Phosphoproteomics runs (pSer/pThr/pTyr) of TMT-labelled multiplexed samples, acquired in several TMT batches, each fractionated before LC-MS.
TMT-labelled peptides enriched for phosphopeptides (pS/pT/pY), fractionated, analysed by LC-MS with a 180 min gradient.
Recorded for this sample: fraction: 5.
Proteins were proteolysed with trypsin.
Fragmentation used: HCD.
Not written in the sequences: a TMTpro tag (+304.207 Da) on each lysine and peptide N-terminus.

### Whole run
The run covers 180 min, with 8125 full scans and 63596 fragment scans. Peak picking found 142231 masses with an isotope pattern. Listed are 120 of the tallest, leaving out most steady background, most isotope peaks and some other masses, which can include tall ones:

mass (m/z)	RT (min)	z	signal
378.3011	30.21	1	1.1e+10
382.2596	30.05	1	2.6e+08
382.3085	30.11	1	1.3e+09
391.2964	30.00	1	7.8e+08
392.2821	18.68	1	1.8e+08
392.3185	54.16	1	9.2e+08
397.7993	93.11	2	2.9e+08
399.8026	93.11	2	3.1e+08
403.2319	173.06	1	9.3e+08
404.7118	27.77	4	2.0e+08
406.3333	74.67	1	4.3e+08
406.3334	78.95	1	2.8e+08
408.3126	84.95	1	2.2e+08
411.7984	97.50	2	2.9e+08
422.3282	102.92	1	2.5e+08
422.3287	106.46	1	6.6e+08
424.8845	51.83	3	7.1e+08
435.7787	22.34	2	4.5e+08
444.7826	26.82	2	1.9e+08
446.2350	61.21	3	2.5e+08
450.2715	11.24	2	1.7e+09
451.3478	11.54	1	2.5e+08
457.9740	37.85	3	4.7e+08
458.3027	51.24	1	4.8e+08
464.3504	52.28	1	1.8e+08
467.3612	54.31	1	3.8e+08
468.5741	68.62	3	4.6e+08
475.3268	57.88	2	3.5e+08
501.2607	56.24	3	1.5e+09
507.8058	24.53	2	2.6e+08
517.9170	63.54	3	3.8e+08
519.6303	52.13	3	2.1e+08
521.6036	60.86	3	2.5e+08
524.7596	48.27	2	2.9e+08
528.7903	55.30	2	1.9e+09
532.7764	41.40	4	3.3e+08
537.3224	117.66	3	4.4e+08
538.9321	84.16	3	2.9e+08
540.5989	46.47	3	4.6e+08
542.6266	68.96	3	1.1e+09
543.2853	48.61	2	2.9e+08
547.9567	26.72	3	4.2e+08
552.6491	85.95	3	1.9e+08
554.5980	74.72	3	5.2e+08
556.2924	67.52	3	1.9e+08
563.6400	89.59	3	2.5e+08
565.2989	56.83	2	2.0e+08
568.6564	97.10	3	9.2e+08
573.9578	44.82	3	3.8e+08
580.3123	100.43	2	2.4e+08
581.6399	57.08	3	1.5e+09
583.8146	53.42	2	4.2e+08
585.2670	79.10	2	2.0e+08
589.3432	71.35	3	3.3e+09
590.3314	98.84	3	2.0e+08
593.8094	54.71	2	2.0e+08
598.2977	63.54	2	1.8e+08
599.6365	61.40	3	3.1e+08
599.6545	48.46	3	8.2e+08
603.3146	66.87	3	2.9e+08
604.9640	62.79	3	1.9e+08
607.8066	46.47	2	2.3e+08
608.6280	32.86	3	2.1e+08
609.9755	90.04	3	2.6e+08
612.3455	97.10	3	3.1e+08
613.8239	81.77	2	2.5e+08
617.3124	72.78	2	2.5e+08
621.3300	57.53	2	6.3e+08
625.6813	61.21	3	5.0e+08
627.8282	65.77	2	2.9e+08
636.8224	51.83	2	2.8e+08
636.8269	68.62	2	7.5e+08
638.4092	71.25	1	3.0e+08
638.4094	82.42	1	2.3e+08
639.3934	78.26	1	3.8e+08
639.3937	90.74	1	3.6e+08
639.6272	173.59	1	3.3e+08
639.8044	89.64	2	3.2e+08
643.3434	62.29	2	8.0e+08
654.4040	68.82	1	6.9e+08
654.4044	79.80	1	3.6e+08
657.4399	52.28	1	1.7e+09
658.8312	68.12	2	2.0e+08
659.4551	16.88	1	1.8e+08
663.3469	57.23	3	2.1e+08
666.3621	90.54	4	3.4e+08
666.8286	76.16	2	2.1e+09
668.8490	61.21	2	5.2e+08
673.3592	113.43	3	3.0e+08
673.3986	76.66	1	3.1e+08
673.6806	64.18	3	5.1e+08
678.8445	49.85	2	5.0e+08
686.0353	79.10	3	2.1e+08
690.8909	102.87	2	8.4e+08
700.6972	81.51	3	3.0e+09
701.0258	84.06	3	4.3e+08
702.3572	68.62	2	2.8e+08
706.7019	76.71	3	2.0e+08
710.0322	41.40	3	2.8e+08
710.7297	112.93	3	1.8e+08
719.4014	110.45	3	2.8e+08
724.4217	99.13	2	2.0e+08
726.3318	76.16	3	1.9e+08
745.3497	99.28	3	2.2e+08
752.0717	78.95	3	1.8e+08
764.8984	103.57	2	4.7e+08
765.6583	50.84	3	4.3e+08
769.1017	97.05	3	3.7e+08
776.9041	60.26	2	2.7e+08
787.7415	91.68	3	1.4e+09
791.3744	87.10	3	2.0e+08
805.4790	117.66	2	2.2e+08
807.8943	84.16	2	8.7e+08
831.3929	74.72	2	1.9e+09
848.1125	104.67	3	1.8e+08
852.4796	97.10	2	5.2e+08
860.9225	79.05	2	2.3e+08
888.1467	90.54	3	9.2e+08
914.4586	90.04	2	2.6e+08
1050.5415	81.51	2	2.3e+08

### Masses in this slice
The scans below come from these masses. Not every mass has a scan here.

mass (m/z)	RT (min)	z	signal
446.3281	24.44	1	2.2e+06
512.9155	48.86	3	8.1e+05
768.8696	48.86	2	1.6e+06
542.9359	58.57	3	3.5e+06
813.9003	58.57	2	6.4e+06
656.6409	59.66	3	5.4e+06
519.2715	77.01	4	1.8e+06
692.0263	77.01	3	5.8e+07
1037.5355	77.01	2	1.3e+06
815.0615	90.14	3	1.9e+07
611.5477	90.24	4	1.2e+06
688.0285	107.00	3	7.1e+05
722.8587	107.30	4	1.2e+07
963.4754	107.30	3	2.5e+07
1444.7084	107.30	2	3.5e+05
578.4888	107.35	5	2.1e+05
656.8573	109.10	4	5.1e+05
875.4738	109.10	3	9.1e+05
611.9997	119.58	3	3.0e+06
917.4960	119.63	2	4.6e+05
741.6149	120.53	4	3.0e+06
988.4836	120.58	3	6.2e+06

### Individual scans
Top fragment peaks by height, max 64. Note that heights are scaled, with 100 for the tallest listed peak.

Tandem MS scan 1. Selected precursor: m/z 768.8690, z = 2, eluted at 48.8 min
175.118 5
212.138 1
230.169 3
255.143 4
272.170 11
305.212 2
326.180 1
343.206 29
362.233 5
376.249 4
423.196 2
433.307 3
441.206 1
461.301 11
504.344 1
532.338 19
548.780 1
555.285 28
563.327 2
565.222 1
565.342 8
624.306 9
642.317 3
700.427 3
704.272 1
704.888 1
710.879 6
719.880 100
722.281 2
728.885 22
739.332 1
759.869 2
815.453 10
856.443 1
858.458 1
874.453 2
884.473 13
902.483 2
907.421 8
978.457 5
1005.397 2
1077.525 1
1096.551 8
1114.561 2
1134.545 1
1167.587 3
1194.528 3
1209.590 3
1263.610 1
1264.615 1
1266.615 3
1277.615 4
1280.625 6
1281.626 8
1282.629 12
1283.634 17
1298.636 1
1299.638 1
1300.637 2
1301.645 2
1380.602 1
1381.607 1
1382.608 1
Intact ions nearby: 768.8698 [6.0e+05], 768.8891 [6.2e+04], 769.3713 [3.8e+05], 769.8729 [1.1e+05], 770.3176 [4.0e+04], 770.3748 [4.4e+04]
Best match: GVAPADS(ph)PDAPR
Posterior probability: 0.99
Other candidates: none
Peak assignments:
175.118 5 y1
212.138 1 unassigned
230.169 3 unassigned
255.143 4 y2-17
272.170 11 y2
305.212 2 cleaved tag
326.180 1 y3-17
343.206 29 y3
362.233 5 b1
376.249 4 unassigned
423.196 2 unassigned
433.307 3 a2
441.206 1 y4-17
461.301 11 b2
504.344 1 a3
532.338 19 b3
548.780 1 unassigned
555.285 28 y5
563.327 2 unassigned
565.222 1 unassigned
565.342 8 unassigned
624.306 9 y6-98
642.317 3 unassigned
700.427 3 b5
704.272 1 y6-18
704.888 1 unassigned
710.879 6 unassigned
719.880 100 precursor-98(2+)
722.281 2 y6
728.885 22 unassigned
739.332 1 y7-98
759.869 2 precursor-18(2+)
815.453 10 b6
856.443 1 unassigned
858.458 1 unassigned
874.453 2 unassigned
884.473 13 b7-98
902.483 2 unassigned
907.421 8 y9-98
978.457 5 y10-98
1005.397 2 y9
1077.525 1 y11-98
1096.551 8 b9-98
1114.561 2 unassigned
1134.545 1 unassigned
1167.587 3 b10-98
1194.528 3 b9
1209.590 3 unassigned
1263.610 1 unassigned
1264.615 1 unassigned
1266.615 3 unassigned
1277.615 4 unassigned
1280.625 6 unassigned
1281.626 8 unassigned
1282.629 12 unassigned
1283.634 17 unassigned
1298.636 1 unassigned
1299.638 1 unassigned
1300.637 2 unassigned
1301.645 2 unassigned
1380.602 1 unassigned
1381.607 1 unassigned
1382.608 1 unassigned

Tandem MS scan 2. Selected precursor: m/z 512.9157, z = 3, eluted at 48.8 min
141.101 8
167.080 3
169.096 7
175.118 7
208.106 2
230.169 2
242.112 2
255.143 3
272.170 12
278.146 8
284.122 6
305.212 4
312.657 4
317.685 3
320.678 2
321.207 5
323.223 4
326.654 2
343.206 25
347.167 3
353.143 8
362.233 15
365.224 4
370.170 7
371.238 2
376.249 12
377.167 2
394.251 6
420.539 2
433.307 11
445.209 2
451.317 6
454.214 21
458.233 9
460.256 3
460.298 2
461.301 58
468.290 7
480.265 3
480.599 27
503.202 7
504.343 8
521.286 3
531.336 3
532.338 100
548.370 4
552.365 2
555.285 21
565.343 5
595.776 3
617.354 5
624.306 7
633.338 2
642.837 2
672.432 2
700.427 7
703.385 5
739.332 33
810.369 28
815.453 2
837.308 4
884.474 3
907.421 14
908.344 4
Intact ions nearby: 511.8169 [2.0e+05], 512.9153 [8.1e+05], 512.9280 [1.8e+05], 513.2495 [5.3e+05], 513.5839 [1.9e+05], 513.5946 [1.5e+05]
The same neutral mass as scan 1, at another charge and at about the same time. Shared peaks include scan 1's b2, b3, b5, b6, y1, y2, y3 and y5.
Best match: GVAPADS(ph)PDAPR
Posterior probability: 0.99
Other candidates: none
Peak assignments:
141.101 8 int AP-28
167.080 3 unassigned
169.096 7 int AP
175.118 7 y1
208.106 2 unassigned
230.169 2 unassigned
242.112 2 unassigned
255.143 3 y2-17
272.170 12 y2
278.146 8 y5(2+)
284.122 6 int PAD
305.212 4 cleaved tag
312.657 4 y6-98(2+)
317.685 3 unassigned
320.678 2 unassigned
321.207 5 unassigned
323.223 4 unassigned
326.654 2 unassigned
343.206 25 y3
347.167 3 unassigned
353.143 8 unassigned
362.233 15 b1
365.224 4 unassigned
370.170 7 y7-98(2+)
371.238 2 unassigned
376.249 12 unassigned
377.167 2 unassigned
394.251 6 unassigned
420.539 2 unassigned
433.307 11 a2
445.209 2 unassigned
451.317 6 unassigned
454.214 21 y9-98(2+)
458.233 9 y4
460.256 3 unassigned
460.298 2 unassigned
461.301 58 b2
468.290 7 unassigned
480.265 3 unassigned
480.599 27 unassigned
503.202 7 y9(2+)
504.343 8 a3
521.286 3 unassigned
531.336 3 unassigned
532.338 100 b3
548.370 4 unassigned
552.365 2 unassigned
555.285 21 y5
565.343 5 unassigned
595.776 3 unassigned
617.354 5 unassigned
624.306 7 y6-98
633.338 2 unassigned
642.837 2 unassigned
672.432 2 a5
700.427 7 b5
703.385 5 unassigned
739.332 33 y7-98
810.369 28 y8-98
815.453 2 b6
837.308 4 y7
884.474 3 b7-98
907.421 14 y9-98
908.344 4 y8

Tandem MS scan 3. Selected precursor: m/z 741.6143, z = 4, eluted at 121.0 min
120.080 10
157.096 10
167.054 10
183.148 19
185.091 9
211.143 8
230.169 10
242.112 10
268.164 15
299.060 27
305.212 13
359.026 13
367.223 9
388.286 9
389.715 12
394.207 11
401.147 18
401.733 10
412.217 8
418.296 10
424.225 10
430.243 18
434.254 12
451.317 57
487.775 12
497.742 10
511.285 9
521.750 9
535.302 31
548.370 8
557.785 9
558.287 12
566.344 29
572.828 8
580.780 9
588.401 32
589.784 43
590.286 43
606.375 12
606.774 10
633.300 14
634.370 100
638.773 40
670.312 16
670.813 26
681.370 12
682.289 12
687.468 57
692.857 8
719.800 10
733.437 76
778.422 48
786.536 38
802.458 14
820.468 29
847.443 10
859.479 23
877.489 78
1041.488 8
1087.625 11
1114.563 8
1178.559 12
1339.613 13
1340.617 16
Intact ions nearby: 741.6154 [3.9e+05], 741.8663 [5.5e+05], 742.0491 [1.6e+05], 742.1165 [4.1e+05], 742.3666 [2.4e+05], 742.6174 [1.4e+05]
Best match: ETVVSGPLGVEDISPSM(ox)S(ph)PDDK
Posterior probability: 0.99
Other candidates: none
Peak assignments:
120.080 10 unassigned
157.096 10 int GV
167.054 10 unassigned
183.148 19 int PL-28
185.091 9 int SP
211.143 8 int PL
230.169 10 unassigned
242.112 10 int SGP
268.164 15 int GPL
299.060 27 unassigned
305.212 13 cleaved tag
359.026 13 unassigned
367.223 9 unassigned
388.286 9 unassigned
389.715 12 y4(2+)
394.207 11 unassigned
401.147 18 unassigned
401.733 10 unassigned
412.217 8 unassigned
418.296 10 unassigned
424.225 10 y5-98(2+)
430.243 18 unassigned
434.254 12 b1
451.317 57 y1
487.775 12 unassigned
497.742 10 y6-98(2+)
511.285 9 unassigned
521.750 9 unassigned
535.302 31 b2
548.370 8 unassigned
557.785 9 unassigned
558.287 12 unassigned
566.344 29 y2
572.828 8 unassigned
580.780 9 unassigned
588.401 32 unassigned
589.784 43 y8-98(2+)
590.286 43 y8-98(2+) iso1
606.375 12 a3
606.774 10 y8-64(2+)
633.300 14 y9-98(2+)
634.370 100 b3
638.773 40 y8(2+)
670.312 16 unassigned
670.813 26 unassigned
681.370 12 y3
682.289 12 y9(2+)
687.468 57 unassigned
692.857 8 unassigned
719.800 10 unassigned
733.437 76 b4
778.422 48 y4
786.536 38 unassigned
802.458 14 b5-18
820.468 29 b5
847.443 10 y5-98
859.479 23 b6-18
877.489 78 b6
1041.488 8 unassigned
1087.625 11 b8
1114.563 8 unassigned
1178.559 12 y8-98
1339.613 13 unassigned
1340.617 16 unassigned

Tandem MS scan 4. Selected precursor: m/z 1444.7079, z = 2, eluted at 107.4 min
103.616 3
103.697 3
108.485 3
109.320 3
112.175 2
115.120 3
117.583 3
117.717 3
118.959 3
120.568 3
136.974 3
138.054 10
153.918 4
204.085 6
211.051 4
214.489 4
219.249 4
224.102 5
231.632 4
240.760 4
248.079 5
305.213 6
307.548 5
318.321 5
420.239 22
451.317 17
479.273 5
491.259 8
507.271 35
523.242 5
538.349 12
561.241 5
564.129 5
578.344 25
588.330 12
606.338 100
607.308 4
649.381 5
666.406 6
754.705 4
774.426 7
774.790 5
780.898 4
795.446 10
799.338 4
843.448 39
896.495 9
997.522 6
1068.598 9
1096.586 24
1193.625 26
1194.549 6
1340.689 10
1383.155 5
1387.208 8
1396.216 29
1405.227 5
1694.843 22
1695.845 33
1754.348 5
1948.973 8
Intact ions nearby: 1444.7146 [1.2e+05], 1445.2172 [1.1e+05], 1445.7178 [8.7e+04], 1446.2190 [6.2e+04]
Best match: DSVPAS(ph)PGVPAADFPAETEQSK
Posterior probability: 0.99
Other candidates: none
Peak assignments:
103.616 3 unassigned
103.697 3 unassigned
108.485 3 unassigned
109.320 3 unassigned
112.175 2 unassigned
115.120 3 unassigned
117.583 3 unassigned
117.717 3 unassigned
118.959 3 unassigned
120.568 3 unassigned
136.974 3 unassigned
138.054 10 unassigned
153.918 4 unassigned
204.085 6 unassigned
211.051 4 unassigned
214.489 4 unassigned
219.249 4 unassigned
224.102 5 unassigned
231.632 4 unassigned
240.760 4 unassigned
248.079 5 unassigned
305.213 6 cleaved tag
307.548 5 unassigned
318.321 5 unassigned
420.239 22 b1
451.317 17 y1
479.273 5 a2
491.259 8 unassigned
507.271 35 b2
523.242 5 unassigned
538.349 12 y2
561.241 5 unassigned
564.129 5 unassigned
578.344 25 a3
588.330 12 b3-18
606.338 100 b3
607.308 4 unassigned
649.381 5 y3-17
666.406 6 y3
754.705 4 unassigned
774.426 7 b5
774.790 5 unassigned
780.898 4 unassigned
795.446 10 y4
799.338 4 unassigned
843.448 39 b6-98
896.495 9 y5
997.522 6 b8-98
1068.598 9 unassigned
1096.586 24 unassigned
1193.625 26 y8
1194.549 6 unassigned
1340.689 10 y9
1383.155 5 unassigned
1387.208 8 unassigned
1396.216 29 unassigned
1405.227 5 unassigned
1694.843 22 y13
1695.845 33 y13 iso1
1754.348 5 unassigned
1948.973 8 unassigned

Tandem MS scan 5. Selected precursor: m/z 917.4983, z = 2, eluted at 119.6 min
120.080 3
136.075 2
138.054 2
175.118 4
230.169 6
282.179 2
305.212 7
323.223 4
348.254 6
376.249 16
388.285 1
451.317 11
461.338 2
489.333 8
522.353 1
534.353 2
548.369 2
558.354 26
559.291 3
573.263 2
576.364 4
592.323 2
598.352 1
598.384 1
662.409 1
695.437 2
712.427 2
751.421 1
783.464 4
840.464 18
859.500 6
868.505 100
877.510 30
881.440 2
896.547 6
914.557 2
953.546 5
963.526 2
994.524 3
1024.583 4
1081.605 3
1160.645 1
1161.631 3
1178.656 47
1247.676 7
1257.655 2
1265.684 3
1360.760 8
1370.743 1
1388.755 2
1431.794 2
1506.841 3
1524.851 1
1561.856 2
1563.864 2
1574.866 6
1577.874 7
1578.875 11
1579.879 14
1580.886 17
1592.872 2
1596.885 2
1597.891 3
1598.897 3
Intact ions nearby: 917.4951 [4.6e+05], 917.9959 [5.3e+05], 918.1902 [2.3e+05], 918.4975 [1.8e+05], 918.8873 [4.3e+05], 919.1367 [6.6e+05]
Best match: ALS(ph)PGALPALAAQNR
Posterior probability: 0.99
Other candidates: none
Peak assignments:
120.080 3 unassigned
136.075 2 unassigned
138.054 2 unassigned
175.118 4 y1
230.169 6 unassigned
282.179 2 int ALP
305.212 7 cleaved tag
323.223 4 unassigned
348.254 6 a1
376.249 16 b1
388.285 1 unassigned
451.317 11 unassigned
461.338 2 a2
489.333 8 b2
522.353 1 unassigned
534.353 2 unassigned
548.369 2 unassigned
558.354 26 b3-98
559.291 3 y5
573.263 2 unassigned
576.364 4 unassigned
592.323 2 unassigned
598.352 1 unassigned
598.384 1 unassigned
662.409 1 unassigned
695.437 2 unassigned
712.427 2 b5-98
751.421 1 unassigned
783.464 4 b6-98
840.464 18 y8
859.500 6 unassigned
868.505 100 precursor-98(2+)
877.510 30 unassigned
881.440 2 b6
896.547 6 b7-98
914.557 2 unassigned
953.546 5 y9
963.526 2 unassigned
994.524 3 b7
1024.583 4 y10
1081.605 3 y11
1160.645 1 unassigned
1161.631 3 y12-17
1178.656 47 y12
1247.676 7 y13-98
1257.655 2 unassigned
1265.684 3 unassigned
1360.760 8 y14-98
1370.743 1 unassigned
1388.755 2 unassigned
1431.794 2 unassigned
1506.841 3 unassigned
1524.851 1 unassigned
1561.856 2 unassigned
1563.864 2 unassigned
1574.866 6 unassigned
1577.874 7 unassigned
1578.875 11 unassigned
1579.879 14 unassigned
1580.886 17 unassigned
1592.872 2 unassigned
1596.885 2 unassigned
1597.891 3 unassigned
1598.897 3 unassigned

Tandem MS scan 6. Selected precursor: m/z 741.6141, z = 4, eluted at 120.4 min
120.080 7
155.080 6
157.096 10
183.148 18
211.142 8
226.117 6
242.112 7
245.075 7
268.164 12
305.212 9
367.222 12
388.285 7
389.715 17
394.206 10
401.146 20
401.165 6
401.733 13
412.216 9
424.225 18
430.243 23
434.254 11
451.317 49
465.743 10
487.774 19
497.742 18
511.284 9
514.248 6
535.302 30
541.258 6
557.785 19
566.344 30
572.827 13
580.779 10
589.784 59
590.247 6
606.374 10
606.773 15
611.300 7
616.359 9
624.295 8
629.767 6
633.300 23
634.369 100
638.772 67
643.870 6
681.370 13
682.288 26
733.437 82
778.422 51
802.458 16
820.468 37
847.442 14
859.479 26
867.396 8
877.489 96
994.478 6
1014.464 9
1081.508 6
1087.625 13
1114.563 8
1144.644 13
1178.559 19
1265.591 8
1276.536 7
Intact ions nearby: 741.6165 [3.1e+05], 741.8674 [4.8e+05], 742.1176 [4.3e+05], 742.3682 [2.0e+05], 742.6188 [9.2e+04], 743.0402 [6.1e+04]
Same precursor as scan 3. Recurring here: scan 3's b8, y1, y2, y3, y4, y4(2+), y8(2+) and y9(2+).
Best match: ETVVSGPLGVEDISPSM(ox)S(ph)PDDK
Posterior probability: 0.99
Other candidates: none
Peak assignments:
120.080 7 unassigned
155.080 6 int GP
157.096 10 int GV
183.148 18 int PL-28
211.142 8 int PL
226.117 6 unassigned
242.112 7 int SGP
245.075 7 int ED
268.164 12 int GPL
305.212 9 cleaved tag
367.222 12 unassigned
388.285 7 unassigned
389.715 17 y4(2+)
394.206 10 unassigned
401.146 20 unassigned
401.165 6 int GVED
401.733 13 unassigned
412.216 9 unassigned
424.225 18 y5-98(2+)
430.243 23 unassigned
434.254 11 b1
451.317 49 y1
465.743 10 unassigned
487.774 19 unassigned
497.742 18 y6-98(2+)
511.284 9 unassigned
514.248 6 unassigned
535.302 30 b2
541.258 6 y7-98(2+)
557.785 19 unassigned
566.344 30 y2
572.827 13 unassigned
580.779 10 unassigned
589.784 59 y8-98(2+)
590.247 6 y7(2+)
606.374 10 a3
606.773 15 y8-64(2+)
611.300 7 int PLGVED
616.359 9 b3-18
624.295 8 unassigned
629.767 6 y8-18(2+)
633.300 23 y9-98(2+)
634.369 100 b3
638.772 67 y8(2+)
643.870 6 unassigned
681.370 13 y3
682.288 26 y9(2+)
733.437 82 b4
778.422 51 y4
802.458 16 b5-18
820.468 37 b5
847.442 14 y5-98
859.479 26 b6-18
867.396 8 unassigned
877.489 96 b6
994.478 6 y6-98
1014.464 9 unassigned
1081.508 6 y7-98
1087.625 13 b8
1114.563 8 unassigned
1144.644 13 b9
1178.559 19 y8-98
1265.591 8 y21(2+)
1276.536 7 y8

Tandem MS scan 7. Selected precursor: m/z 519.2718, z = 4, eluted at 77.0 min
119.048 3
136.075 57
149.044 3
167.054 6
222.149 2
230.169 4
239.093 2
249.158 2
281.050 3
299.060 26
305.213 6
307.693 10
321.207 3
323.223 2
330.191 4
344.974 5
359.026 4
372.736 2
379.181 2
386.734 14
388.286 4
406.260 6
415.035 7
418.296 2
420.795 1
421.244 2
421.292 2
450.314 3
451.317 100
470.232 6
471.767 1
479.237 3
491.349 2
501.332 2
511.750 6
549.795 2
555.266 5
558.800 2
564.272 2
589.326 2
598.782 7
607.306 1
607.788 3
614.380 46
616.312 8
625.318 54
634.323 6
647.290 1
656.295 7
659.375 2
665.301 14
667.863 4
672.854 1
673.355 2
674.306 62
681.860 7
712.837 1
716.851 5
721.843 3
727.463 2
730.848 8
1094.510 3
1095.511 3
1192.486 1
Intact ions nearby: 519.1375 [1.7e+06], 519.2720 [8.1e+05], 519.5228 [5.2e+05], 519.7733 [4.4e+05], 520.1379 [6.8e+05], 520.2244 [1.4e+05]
Best match: RES(ph)LSTSSDLYK
Posterior probability: 0.98
Other candidates: none
Peak assignments:
119.048 3 unassigned
136.075 57 immonium Y
149.044 3 unassigned
167.054 6 unassigned
222.149 2 unassigned
230.169 4 unassigned
239.093 2 unassigned
249.158 2 unassigned
281.050 3 unassigned
299.060 26 unassigned
305.213 6 cleaved tag
307.693 10 y2(2+)
321.207 3 unassigned
323.223 2 unassigned
330.191 4 b3-98(2+)
344.974 5 unassigned
359.026 4 unassigned
372.736 2 unassigned
379.181 2 b3(2+)
386.734 14 b4-98(2+)
388.286 4 unassigned
406.260 6 unassigned
415.035 7 unassigned
418.296 2 unassigned
420.795 1 unassigned
421.244 2 unassigned
421.292 2 unassigned
450.314 3 unassigned
451.317 100 y1
470.232 6 b5-18(2+)
471.767 1 unassigned
479.237 3 b5(2+)
491.349 2 unassigned
501.332 2 unassigned
511.750 6 unassigned
549.795 2 unassigned
555.266 5 unassigned
558.800 2 unassigned
564.272 2 b7-18(2+)
589.326 2 unassigned
598.782 7 unassigned
607.306 1 unassigned
607.788 3 b8-18(2+)
614.380 46 y2
616.312 8 unassigned
625.318 54 b9-98(2+)
634.323 6 unassigned
647.290 1 unassigned
656.295 7 unassigned
659.375 2 b3-98
665.301 14 b9-18(2+)
667.863 4 unassigned
672.854 1 unassigned
673.355 2 unassigned
674.306 62 b9(2+)
681.860 7 b10-98(2+)
712.837 1 unassigned
716.851 5 unassigned
721.843 3 b10-18(2+)
727.463 2 y3
730.848 8 b10(2+)
1094.510 3 unassigned
1095.511 3 unassigned
1192.486 1 unassigned

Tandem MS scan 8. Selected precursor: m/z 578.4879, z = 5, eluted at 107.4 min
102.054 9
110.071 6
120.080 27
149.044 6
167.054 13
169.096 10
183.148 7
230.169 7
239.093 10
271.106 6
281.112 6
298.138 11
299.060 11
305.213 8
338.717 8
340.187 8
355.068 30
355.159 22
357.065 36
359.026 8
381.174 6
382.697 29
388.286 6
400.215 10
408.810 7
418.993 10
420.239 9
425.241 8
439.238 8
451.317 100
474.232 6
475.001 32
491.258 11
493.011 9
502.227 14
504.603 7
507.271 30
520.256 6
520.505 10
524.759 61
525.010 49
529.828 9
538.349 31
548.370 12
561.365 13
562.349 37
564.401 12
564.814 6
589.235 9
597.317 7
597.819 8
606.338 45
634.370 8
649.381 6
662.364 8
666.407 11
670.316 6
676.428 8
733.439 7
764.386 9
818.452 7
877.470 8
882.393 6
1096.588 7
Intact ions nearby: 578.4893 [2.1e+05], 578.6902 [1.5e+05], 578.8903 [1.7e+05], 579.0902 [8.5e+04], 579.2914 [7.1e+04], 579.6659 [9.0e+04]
The same neutral mass as scan 4, at another charge and at about the same time. Recurring here: scan 4's b1, b2, b3, y1, y2 and y3.
Best match: DSVPAS(ph)PGVPAADFPAETEQSK
Posterior probability: 0.90
Other candidates: none
Peak assignments:
102.054 9 immonium E
110.071 6 unassigned
120.080 27 immonium F
149.044 6 unassigned
167.054 13 unassigned
169.096 10 unassigned
183.148 7 unassigned
230.169 7 unassigned
239.093 10 unassigned
271.106 6 unassigned
281.112 6 unassigned
298.138 11 int PAE
299.060 11 unassigned
305.213 8 cleaved tag
338.717 8 unassigned
340.187 8 unassigned
355.068 30 unassigned
355.159 22 int PAAD
357.065 36 unassigned
359.026 8 unassigned
381.174 6 unassigned
382.697 29 unassigned
388.286 6 unassigned
400.215 10 unassigned
408.810 7 unassigned
418.993 10 unassigned
420.239 9 b1
425.241 8 unassigned
439.238 8 unassigned
451.317 100 y1
474.232 6 unassigned
475.001 32 unassigned
491.258 11 unassigned
493.011 9 unassigned
502.227 14 int PAADF
504.603 7 unassigned
507.271 30 b2
520.256 6 unassigned
520.505 10 unassigned
524.759 61 unassigned
525.010 49 unassigned
529.828 9 unassigned
538.349 31 y2
548.370 12 unassigned
561.365 13 unassigned
562.349 37 unassigned
564.401 12 unassigned
564.814 6 unassigned
589.235 9 int PAS(ph)PGV
597.317 7 y8(2+)
597.819 8 y8(2+) iso1
606.338 45 b3
634.370 8 unassigned
649.381 6 y3-17
662.364 8 unassigned
666.407 11 y3
670.316 6 unassigned
676.428 8 unassigned
733.439 7 unassigned
764.386 9 unassigned
818.452 7 unassigned
877.470 8 unassigned
882.393 6 unassigned
1096.588 7 unassigned

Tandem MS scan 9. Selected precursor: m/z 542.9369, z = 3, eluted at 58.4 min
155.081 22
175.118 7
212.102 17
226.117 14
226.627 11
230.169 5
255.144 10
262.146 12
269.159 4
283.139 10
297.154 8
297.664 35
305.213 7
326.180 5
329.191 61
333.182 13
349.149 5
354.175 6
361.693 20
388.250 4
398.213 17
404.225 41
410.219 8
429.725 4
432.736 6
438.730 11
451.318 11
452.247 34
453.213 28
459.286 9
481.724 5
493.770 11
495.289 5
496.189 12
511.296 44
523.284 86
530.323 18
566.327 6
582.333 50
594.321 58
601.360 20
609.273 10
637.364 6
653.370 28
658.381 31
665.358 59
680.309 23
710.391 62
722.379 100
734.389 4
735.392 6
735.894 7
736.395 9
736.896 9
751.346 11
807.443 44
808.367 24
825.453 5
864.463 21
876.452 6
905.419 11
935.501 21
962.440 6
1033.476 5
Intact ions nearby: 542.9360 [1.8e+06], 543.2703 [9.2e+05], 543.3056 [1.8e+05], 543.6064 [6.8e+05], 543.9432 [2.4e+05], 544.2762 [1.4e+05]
Best match: M(ox)AAAGPGAALS(ph)PGR
Posterior probability: 0.99
Other candidates: none
Peak assignments:
155.081 22 int GP
175.118 7 y1
212.102 17 int GPG
226.117 14 int AGP
226.627 11 unassigned
230.169 5 unassigned
255.144 10 unassigned
262.146 12 unassigned
269.159 4 unassigned
283.139 10 int AGPG
297.154 8 int AAGP
297.664 35 unassigned
305.213 7 cleaved tag
326.180 5 unassigned
329.191 61 y3
333.182 13 unassigned
349.149 5 unassigned
354.175 6 unassigned
361.693 20 unassigned
388.250 4 unassigned
398.213 17 y4-98
404.225 41 y9-98(2+)
410.219 8 unassigned
429.725 4 unassigned
432.736 6 y10-98(2+)
438.730 11 unassigned
451.318 11 unassigned
452.247 34 b1
453.213 28 y9(2+)
459.286 9 b2-64
481.724 5 y10(2+)
493.770 11 unassigned
495.289 5 a2
496.189 12 y4
511.296 44 y5-98
523.284 86 b2
530.323 18 b3-64
566.327 6 a3
582.333 50 y6-98
594.321 58 b3
601.360 20 b4-64
609.273 10 y5
637.364 6 a4
653.370 28 y7-98
658.381 31 b5-64
665.358 59 b4
680.309 23 y6
710.391 62 y8-98
722.379 100 b5
734.389 4 unassigned
735.392 6 unassigned
735.894 7 unassigned
736.395 9 unassigned
736.896 9 unassigned
751.346 11 y7
807.443 44 y9-98
808.367 24 y8
825.453 5 unassigned
864.463 21 y10-98
876.452 6 b7
905.419 11 y9
935.501 21 y11-98
962.440 6 y10
1033.476 5 y11

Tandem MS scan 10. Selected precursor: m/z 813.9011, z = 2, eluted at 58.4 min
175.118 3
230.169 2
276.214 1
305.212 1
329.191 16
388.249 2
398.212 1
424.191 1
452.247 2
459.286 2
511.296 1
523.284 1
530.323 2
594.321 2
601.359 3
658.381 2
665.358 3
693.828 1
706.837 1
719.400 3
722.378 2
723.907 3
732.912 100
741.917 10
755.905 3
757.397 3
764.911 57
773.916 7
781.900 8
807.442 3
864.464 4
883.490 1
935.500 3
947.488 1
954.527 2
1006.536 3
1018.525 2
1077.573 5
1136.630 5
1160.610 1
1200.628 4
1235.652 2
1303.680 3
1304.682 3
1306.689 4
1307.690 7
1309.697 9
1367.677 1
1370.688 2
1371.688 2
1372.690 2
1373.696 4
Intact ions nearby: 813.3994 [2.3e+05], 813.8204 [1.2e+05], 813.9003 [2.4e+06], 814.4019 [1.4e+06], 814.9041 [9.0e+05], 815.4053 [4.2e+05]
Same neutral mass as scan 9, in a different charge state and at about the same time. Recurring here: scan 9's b1, b2, b3, b4, b5, y1 and y3.
Best match: M(ox)AAAGPGAALS(ph)PGR
Posterior probability: 0.99
Other candidates: none
Peak assignments:
175.118 3 y1
230.169 2 unassigned
276.214 1 unassigned
305.212 1 cleaved tag
329.191 16 y3
388.249 2 unassigned
398.212 1 y4-98
424.191 1 unassigned
452.247 2 b1
459.286 2 b2-64
511.296 1 y5-98
523.284 1 b2
530.323 2 b3-64
594.321 2 b3
601.359 3 b4-64
658.381 2 b5-64
665.358 3 b4
693.828 1 unassigned
706.837 1 unassigned
719.400 3 unassigned
722.378 2 b5
723.907 3 unassigned
732.912 100 unassigned
741.917 10 unassigned
755.905 3 unassigned
757.397 3 unassigned
764.911 57 precursor-98(2+)
773.916 7 unassigned
781.900 8 precursor-64(2+)
807.442 3 y9-98
864.464 4 y10-98
883.490 1 b8-64
935.500 3 y11-98
947.488 1 b8
954.527 2 b9-64
1006.536 3 y12-98
1018.525 2 b9
1077.573 5 y13-98
1136.630 5 unassigned
1160.610 1 unassigned
1200.628 4 b11-98
1235.652 2 unassigned
1303.680 3 unassigned
1304.682 3 unassigned
1306.689 4 unassigned
1307.690 7 unassigned
1309.697 9 unassigned
1367.677 1 unassigned
1370.688 2 unassigned
1371.688 2 unassigned
1372.690 2 unassigned
1373.696 4 unassigned

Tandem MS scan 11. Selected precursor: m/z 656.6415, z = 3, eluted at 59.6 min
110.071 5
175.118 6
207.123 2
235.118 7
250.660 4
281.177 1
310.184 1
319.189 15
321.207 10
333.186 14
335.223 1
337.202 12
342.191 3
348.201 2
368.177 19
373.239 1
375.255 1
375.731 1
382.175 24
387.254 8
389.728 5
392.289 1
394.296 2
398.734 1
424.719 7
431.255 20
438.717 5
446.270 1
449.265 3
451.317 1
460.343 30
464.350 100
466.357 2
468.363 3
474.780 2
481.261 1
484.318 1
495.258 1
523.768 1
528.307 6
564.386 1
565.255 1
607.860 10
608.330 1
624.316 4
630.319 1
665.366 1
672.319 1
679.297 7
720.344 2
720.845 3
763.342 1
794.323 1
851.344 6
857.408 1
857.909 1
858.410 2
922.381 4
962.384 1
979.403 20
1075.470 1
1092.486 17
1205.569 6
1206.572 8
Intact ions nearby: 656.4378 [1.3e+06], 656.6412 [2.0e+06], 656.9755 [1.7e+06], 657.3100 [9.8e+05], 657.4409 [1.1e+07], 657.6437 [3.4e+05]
Best match: GS(ph)PHLLGAGDNSTSDR
Posterior probability: 0.95
Other candidates: none
Peak assignments:
110.071 5 immonium H
175.118 6 y1
207.123 2 unassigned
235.118 7 unassigned
250.660 4 unassigned
281.177 1 unassigned
310.184 1 unassigned
319.189 15 unassigned
321.207 10 unassigned
333.186 14 b4-98(2+)
335.223 1 unassigned
337.202 12 unassigned
342.191 3 unassigned
348.201 2 int PHL
368.177 19 unassigned
373.239 1 unassigned
375.255 1 unassigned
375.731 1 unassigned
382.175 24 b4(2+)
387.254 8 unassigned
389.728 5 b5-98(2+)
392.289 1 unassigned
394.296 2 unassigned
398.734 1 unassigned
424.719 7 unassigned
431.255 20 b2-98
438.717 5 b5(2+)
446.270 1 b6-98(2+)
449.265 3 unassigned
451.317 1 unassigned
460.343 30 unassigned
464.350 100 unassigned
466.357 2 unassigned
468.363 3 unassigned
474.780 2 b7-98(2+)
481.261 1 unassigned
484.318 1 unassigned
495.258 1 b6(2+)
523.768 1 b7(2+)
528.307 6 b3-98
564.386 1 unassigned
565.255 1 y5
607.860 10 unassigned
608.330 1 unassigned
624.316 4 unassigned
630.319 1 unassigned
665.366 1 b4-98
672.319 1 unassigned
679.297 7 y6
720.344 2 y14(2+)
720.845 3 unassigned
763.342 1 b4
794.323 1 y7
851.344 6 y8
857.408 1 unassigned
857.909 1 unassigned
858.410 2 b5-18
922.381 4 y9
962.384 1 y10-17
979.403 20 y10
1075.470 1 unassigned
1092.486 17 y11
1205.569 6 y12
1206.572 8 y12 iso1

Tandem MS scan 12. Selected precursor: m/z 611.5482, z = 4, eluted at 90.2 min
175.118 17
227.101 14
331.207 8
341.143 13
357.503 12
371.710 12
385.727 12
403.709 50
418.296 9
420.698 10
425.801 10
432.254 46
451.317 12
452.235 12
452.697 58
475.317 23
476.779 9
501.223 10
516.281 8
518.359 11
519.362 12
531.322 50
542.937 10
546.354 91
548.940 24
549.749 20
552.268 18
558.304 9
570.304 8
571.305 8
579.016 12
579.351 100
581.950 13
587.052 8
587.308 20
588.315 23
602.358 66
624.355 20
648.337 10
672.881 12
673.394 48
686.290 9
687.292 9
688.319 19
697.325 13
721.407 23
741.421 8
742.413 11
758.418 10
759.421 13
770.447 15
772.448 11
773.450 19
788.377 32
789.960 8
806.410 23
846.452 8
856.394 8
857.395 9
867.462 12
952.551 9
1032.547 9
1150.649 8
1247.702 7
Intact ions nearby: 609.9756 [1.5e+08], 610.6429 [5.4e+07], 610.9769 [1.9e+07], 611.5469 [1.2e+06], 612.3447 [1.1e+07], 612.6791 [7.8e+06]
Best match: M(ox)DRT(ph)PPPPTLS(ph)PAAVTVGR
Posterior probability: 0.95
Other candidates: none
Peak assignments:
175.118 17 y1
227.101 14 unassigned
331.207 8 y3
341.143 13 unassigned
357.503 12 unassigned
371.710 12 unassigned
385.727 12 y8(2+)
403.709 50 b4-98(2+)
418.296 9 unassigned
420.698 10 unassigned
425.801 10 unassigned
432.254 46 y4
451.317 12 unassigned
452.235 12 b5-98(2+)
452.697 58 b4(2+)
475.317 23 unassigned
476.779 9 y10-98(2+)
501.223 10 b5(2+)
516.281 8 unassigned
518.359 11 unassigned
519.362 12 unassigned
531.322 50 y5
542.937 10 unassigned
546.354 91 unassigned
548.940 24 unassigned
549.749 20 b6(2+)
552.268 18 unassigned
558.304 9 unassigned
570.304 8 unassigned
571.305 8 unassigned
579.016 12 unassigned
579.351 100 unassigned
581.950 13 unassigned
587.052 8 precursor-98(4+)
587.308 20 precursor-98(4+) iso1
588.315 23 unassigned
602.358 66 y6
624.355 20 y13-98(2+)
648.337 10 b9-98(2+)
672.881 12 y14-98(2+)
673.394 48 y7
686.290 9 unassigned
687.292 9 unassigned
688.319 19 b9-18(2+)
697.325 13 b9(2+)
721.407 23 y15-98(2+)
741.421 8 unassigned
742.413 11 unassigned
758.418 10 unassigned
759.421 13 unassigned
770.447 15 y8
772.448 11 unassigned
773.450 19 unassigned
788.377 32 b11-98(2+)
789.960 8 unassigned
806.410 23 b4-98
846.452 8 unassigned
856.394 8 unassigned
857.395 9 unassigned
867.462 12 unassigned
952.551 9 y10-98
1032.547 9 unassigned
1150.649 8 y12-98
1247.702 7 y13-98

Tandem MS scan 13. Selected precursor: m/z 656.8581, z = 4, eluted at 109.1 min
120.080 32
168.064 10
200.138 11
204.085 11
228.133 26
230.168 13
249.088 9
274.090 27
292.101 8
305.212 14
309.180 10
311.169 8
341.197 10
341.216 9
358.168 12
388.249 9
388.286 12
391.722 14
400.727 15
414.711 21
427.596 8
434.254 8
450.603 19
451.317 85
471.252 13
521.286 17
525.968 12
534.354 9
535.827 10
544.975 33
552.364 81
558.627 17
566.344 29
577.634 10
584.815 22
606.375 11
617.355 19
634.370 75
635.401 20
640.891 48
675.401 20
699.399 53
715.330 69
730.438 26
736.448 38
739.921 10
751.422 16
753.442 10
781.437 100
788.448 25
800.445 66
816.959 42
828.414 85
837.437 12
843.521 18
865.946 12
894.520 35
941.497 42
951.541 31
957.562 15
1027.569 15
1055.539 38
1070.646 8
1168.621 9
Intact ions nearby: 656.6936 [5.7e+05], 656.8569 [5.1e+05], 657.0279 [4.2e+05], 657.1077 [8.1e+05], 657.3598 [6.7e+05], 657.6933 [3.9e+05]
Best match: ESLFLGPES(ph)PKGQDK
Posterior probability: 0.99
Other candidates: none
Peak assignments:
120.080 32 immonium F
168.064 10 unassigned
200.138 11 unassigned
204.085 11 unassigned
228.133 26 unassigned
230.168 13 unassigned
249.088 9 unassigned
274.090 27 unassigned
292.101 8 unassigned
305.212 14 cleaved tag
309.180 10 unassigned
311.169 8 unassigned
341.197 10 unassigned
341.216 9 unassigned
358.168 12 unassigned
388.249 9 unassigned
388.286 12 unassigned
391.722 14 unassigned
400.727 15 unassigned
414.711 21 unassigned
427.596 8 y6(3+)
434.254 8 b1
450.603 19 unassigned
451.317 85 y1
471.252 13 unassigned
521.286 17 b2
525.968 12 unassigned
534.354 9 unassigned
535.827 10 unassigned
544.975 33 unassigned
552.364 81 unassigned
558.627 17 y9(3+)
566.344 29 y2
577.634 10 y10(3+)
584.815 22 unassigned
606.375 11 a3
617.355 19 unassigned
634.370 75 b3
635.401 20 unassigned
640.891 48 y6(2+)
675.401 20 y7-98(2+)
699.399 53 unassigned
715.330 69 unassigned
730.438 26 unassigned
736.448 38 unassigned
739.921 10 y8-98(2+)
751.422 16 y4
753.442 10 a4
781.437 100 b4
788.448 25 y9-98(2+)
800.445 66 unassigned
816.959 42 y10-98(2+)
828.414 85 unassigned
837.437 12 y9(2+)
843.521 18 unassigned
865.946 12 y10(2+)
894.520 35 b5
941.497 42 unassigned
951.541 31 b6
957.562 15 unassigned
1027.569 15 unassigned
1055.539 38 unassigned
1070.646 8 unassigned
1168.621 9 unassigned

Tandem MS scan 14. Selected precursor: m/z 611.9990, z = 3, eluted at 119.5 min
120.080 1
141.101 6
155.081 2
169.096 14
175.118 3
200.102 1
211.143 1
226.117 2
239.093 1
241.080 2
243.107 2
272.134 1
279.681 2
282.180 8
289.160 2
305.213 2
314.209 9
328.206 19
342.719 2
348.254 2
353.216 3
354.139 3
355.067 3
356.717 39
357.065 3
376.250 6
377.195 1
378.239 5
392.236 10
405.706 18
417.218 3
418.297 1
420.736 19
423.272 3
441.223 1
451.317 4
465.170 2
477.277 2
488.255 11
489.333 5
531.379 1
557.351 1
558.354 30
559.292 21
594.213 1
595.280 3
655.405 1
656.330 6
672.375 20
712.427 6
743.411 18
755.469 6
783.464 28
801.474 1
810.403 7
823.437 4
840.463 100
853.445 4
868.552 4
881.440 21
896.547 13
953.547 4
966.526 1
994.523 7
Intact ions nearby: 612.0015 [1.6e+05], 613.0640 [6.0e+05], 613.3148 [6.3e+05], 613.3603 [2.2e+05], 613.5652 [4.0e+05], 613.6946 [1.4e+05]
The same neutral mass as scan 5, at another charge and at about the same time. Shared peaks include scan 5's b1, b2, b6, b7, y1, y5, y8 and y9.
Best match: ALS(ph)PGALPALAAQNR
Posterior probability: 0.99
Other candidates: none
Peak assignments:
120.080 1 unassigned
141.101 6 int PA-28
155.081 2 int PG
169.096 14 int PA
175.118 3 y1
200.102 1 int AQ
211.143 1 int LP
226.117 2 int PGA
239.093 1 unassigned
241.080 2 unassigned
243.107 2 int QN
272.134 1 y2-17
279.681 2 unassigned
282.180 8 int ALP
289.160 2 y2
305.213 2 cleaved tag
314.209 9 unassigned
328.206 19 unassigned
342.719 2 unassigned
348.254 2 a1
353.216 3 int ALPA
354.139 3 unassigned
355.067 3 unassigned
356.717 39 unassigned
357.065 3 unassigned
376.250 6 b1
377.195 1 unassigned
378.239 5 unassigned
392.236 10 unassigned
405.706 18 unassigned
417.218 3 y3
418.297 1 unassigned
420.736 19 y8(2+)
423.272 3 unassigned
441.223 1 unassigned
451.317 4 unassigned
465.170 2 unassigned
477.277 2 y9(2+)
488.255 11 y4
489.333 5 b2
531.379 1 unassigned
557.351 1 unassigned
558.354 30 b3-98
559.292 21 y5
594.213 1 unassigned
595.280 3 unassigned
655.405 1 b4-98
656.330 6 b3
672.375 20 y6
712.427 6 b5-98
743.411 18 y7
755.469 6 unassigned
783.464 28 b6-98
801.474 1 unassigned
810.403 7 b5
823.437 4 y8-17
840.463 100 y8
853.445 4 a6
868.552 4 unassigned
881.440 21 b6
896.547 13 b7-98
953.547 4 y9
966.526 1 a7
994.523 7 b7

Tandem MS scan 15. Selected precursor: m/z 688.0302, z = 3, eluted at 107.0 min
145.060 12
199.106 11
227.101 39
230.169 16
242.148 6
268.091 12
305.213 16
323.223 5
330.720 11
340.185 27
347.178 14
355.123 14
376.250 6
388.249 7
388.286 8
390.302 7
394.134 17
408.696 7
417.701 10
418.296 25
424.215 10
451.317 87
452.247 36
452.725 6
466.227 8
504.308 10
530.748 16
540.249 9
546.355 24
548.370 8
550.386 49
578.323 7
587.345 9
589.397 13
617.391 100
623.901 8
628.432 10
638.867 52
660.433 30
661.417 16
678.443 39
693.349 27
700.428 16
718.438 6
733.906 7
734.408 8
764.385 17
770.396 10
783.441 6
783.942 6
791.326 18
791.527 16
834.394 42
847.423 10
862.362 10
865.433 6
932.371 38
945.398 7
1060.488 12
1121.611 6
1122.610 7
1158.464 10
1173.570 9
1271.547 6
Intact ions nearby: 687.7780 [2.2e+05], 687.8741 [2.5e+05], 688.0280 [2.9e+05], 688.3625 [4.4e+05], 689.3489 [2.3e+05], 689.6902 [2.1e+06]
Best match: M(ox)PSS(ph)EPELIQVK
Posterior probability: 0.50
Other candidates: M(ox)PS(ph)SEPELIQVK (confidence 0.50)
Peak assignments (best match):
145.060 12 unassigned
199.106 11 unassigned
227.101 39 unassigned
230.169 16 unassigned
242.148 6 unassigned
268.091 12 unassigned
305.213 16 cleaved tag
323.223 5 unassigned
330.720 11 unassigned
340.185 27 int PEL
347.178 14 unassigned
355.123 14 unassigned
376.250 6 unassigned
388.249 7 unassigned
388.286 8 unassigned
390.302 7 unassigned
394.134 17 unassigned
408.696 7 unassigned
417.701 10 unassigned
418.296 25 unassigned
424.215 10 unassigned
451.317 87 y1
452.247 36 b1
452.725 6 unassigned
466.227 8 unassigned
504.308 10 unassigned
530.748 16 unassigned
540.249 9 unassigned
546.355 24 unassigned
548.370 8 unassigned
550.386 49 y2
578.323 7 unassigned
587.345 9 unassigned
589.397 13 unassigned
617.391 100 unassigned
623.901 8 unassigned
628.432 10 unassigned
638.867 52 unassigned
660.433 30 y3-18
661.417 16 y3-17
678.443 39 y3
693.349 27 unassigned
700.428 16 unassigned
718.438 6 unassigned
733.906 7 unassigned
734.408 8 unassigned
764.385 17 unassigned
770.396 10 unassigned
783.441 6 unassigned
783.942 6 unassigned
791.326 18 unassigned
791.527 16 y4
834.394 42 b5-98
847.423 10 unassigned
862.362 10 unassigned
865.433 6 unassigned
932.371 38 b5
945.398 7 unassigned
1060.488 12 b7-98
1121.611 6 unassigned
1122.610 7 unassigned
1158.464 10 b7
1173.570 9 b8-98
1271.547 6 b8

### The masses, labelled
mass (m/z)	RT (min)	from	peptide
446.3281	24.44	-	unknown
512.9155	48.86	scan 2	GVAPADS(ph)PDAPR
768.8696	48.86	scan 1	GVAPADS(ph)PDAPR
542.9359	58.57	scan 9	M(ox)AAAGPGAALS(ph)PGR
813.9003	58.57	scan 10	M(ox)AAAGPGAALS(ph)PGR
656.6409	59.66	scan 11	GS(ph)PHLLGAGDNSTSDR
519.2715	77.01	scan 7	RES(ph)LSTSSDLYK
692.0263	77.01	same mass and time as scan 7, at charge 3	RES(ph)LSTSSDLYK
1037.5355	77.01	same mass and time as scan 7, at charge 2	RES(ph)LSTSSDLYK
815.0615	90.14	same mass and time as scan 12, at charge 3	M(ox)DRT(ph)PPPPTLS(ph)PAAVTVGR
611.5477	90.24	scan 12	M(ox)DRT(ph)PPPPTLS(ph)PAAVTVGR
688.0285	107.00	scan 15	M(ox)PSS(ph)EPELIQVK (site uncertain)
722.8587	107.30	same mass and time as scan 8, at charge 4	DSVPAS(ph)PGVPAADFPAETEQSK
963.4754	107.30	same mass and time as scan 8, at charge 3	DSVPAS(ph)PGVPAADFPAETEQSK
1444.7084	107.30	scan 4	DSVPAS(ph)PGVPAADFPAETEQSK
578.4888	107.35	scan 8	DSVPAS(ph)PGVPAADFPAETEQSK
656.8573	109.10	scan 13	ESLFLGPES(ph)PKGQDK
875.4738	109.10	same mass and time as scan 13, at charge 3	ESLFLGPES(ph)PKGQDK
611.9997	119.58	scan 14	ALS(ph)PGALPALAAQNR
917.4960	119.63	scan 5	ALS(ph)PGALPALAAQNR
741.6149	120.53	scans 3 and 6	ETVVSGPLGVEDISPSM(ox)S(ph)PDDK
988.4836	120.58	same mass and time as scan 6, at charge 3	ETVVSGPLGVEDISPSM(ox)S(ph)PDDK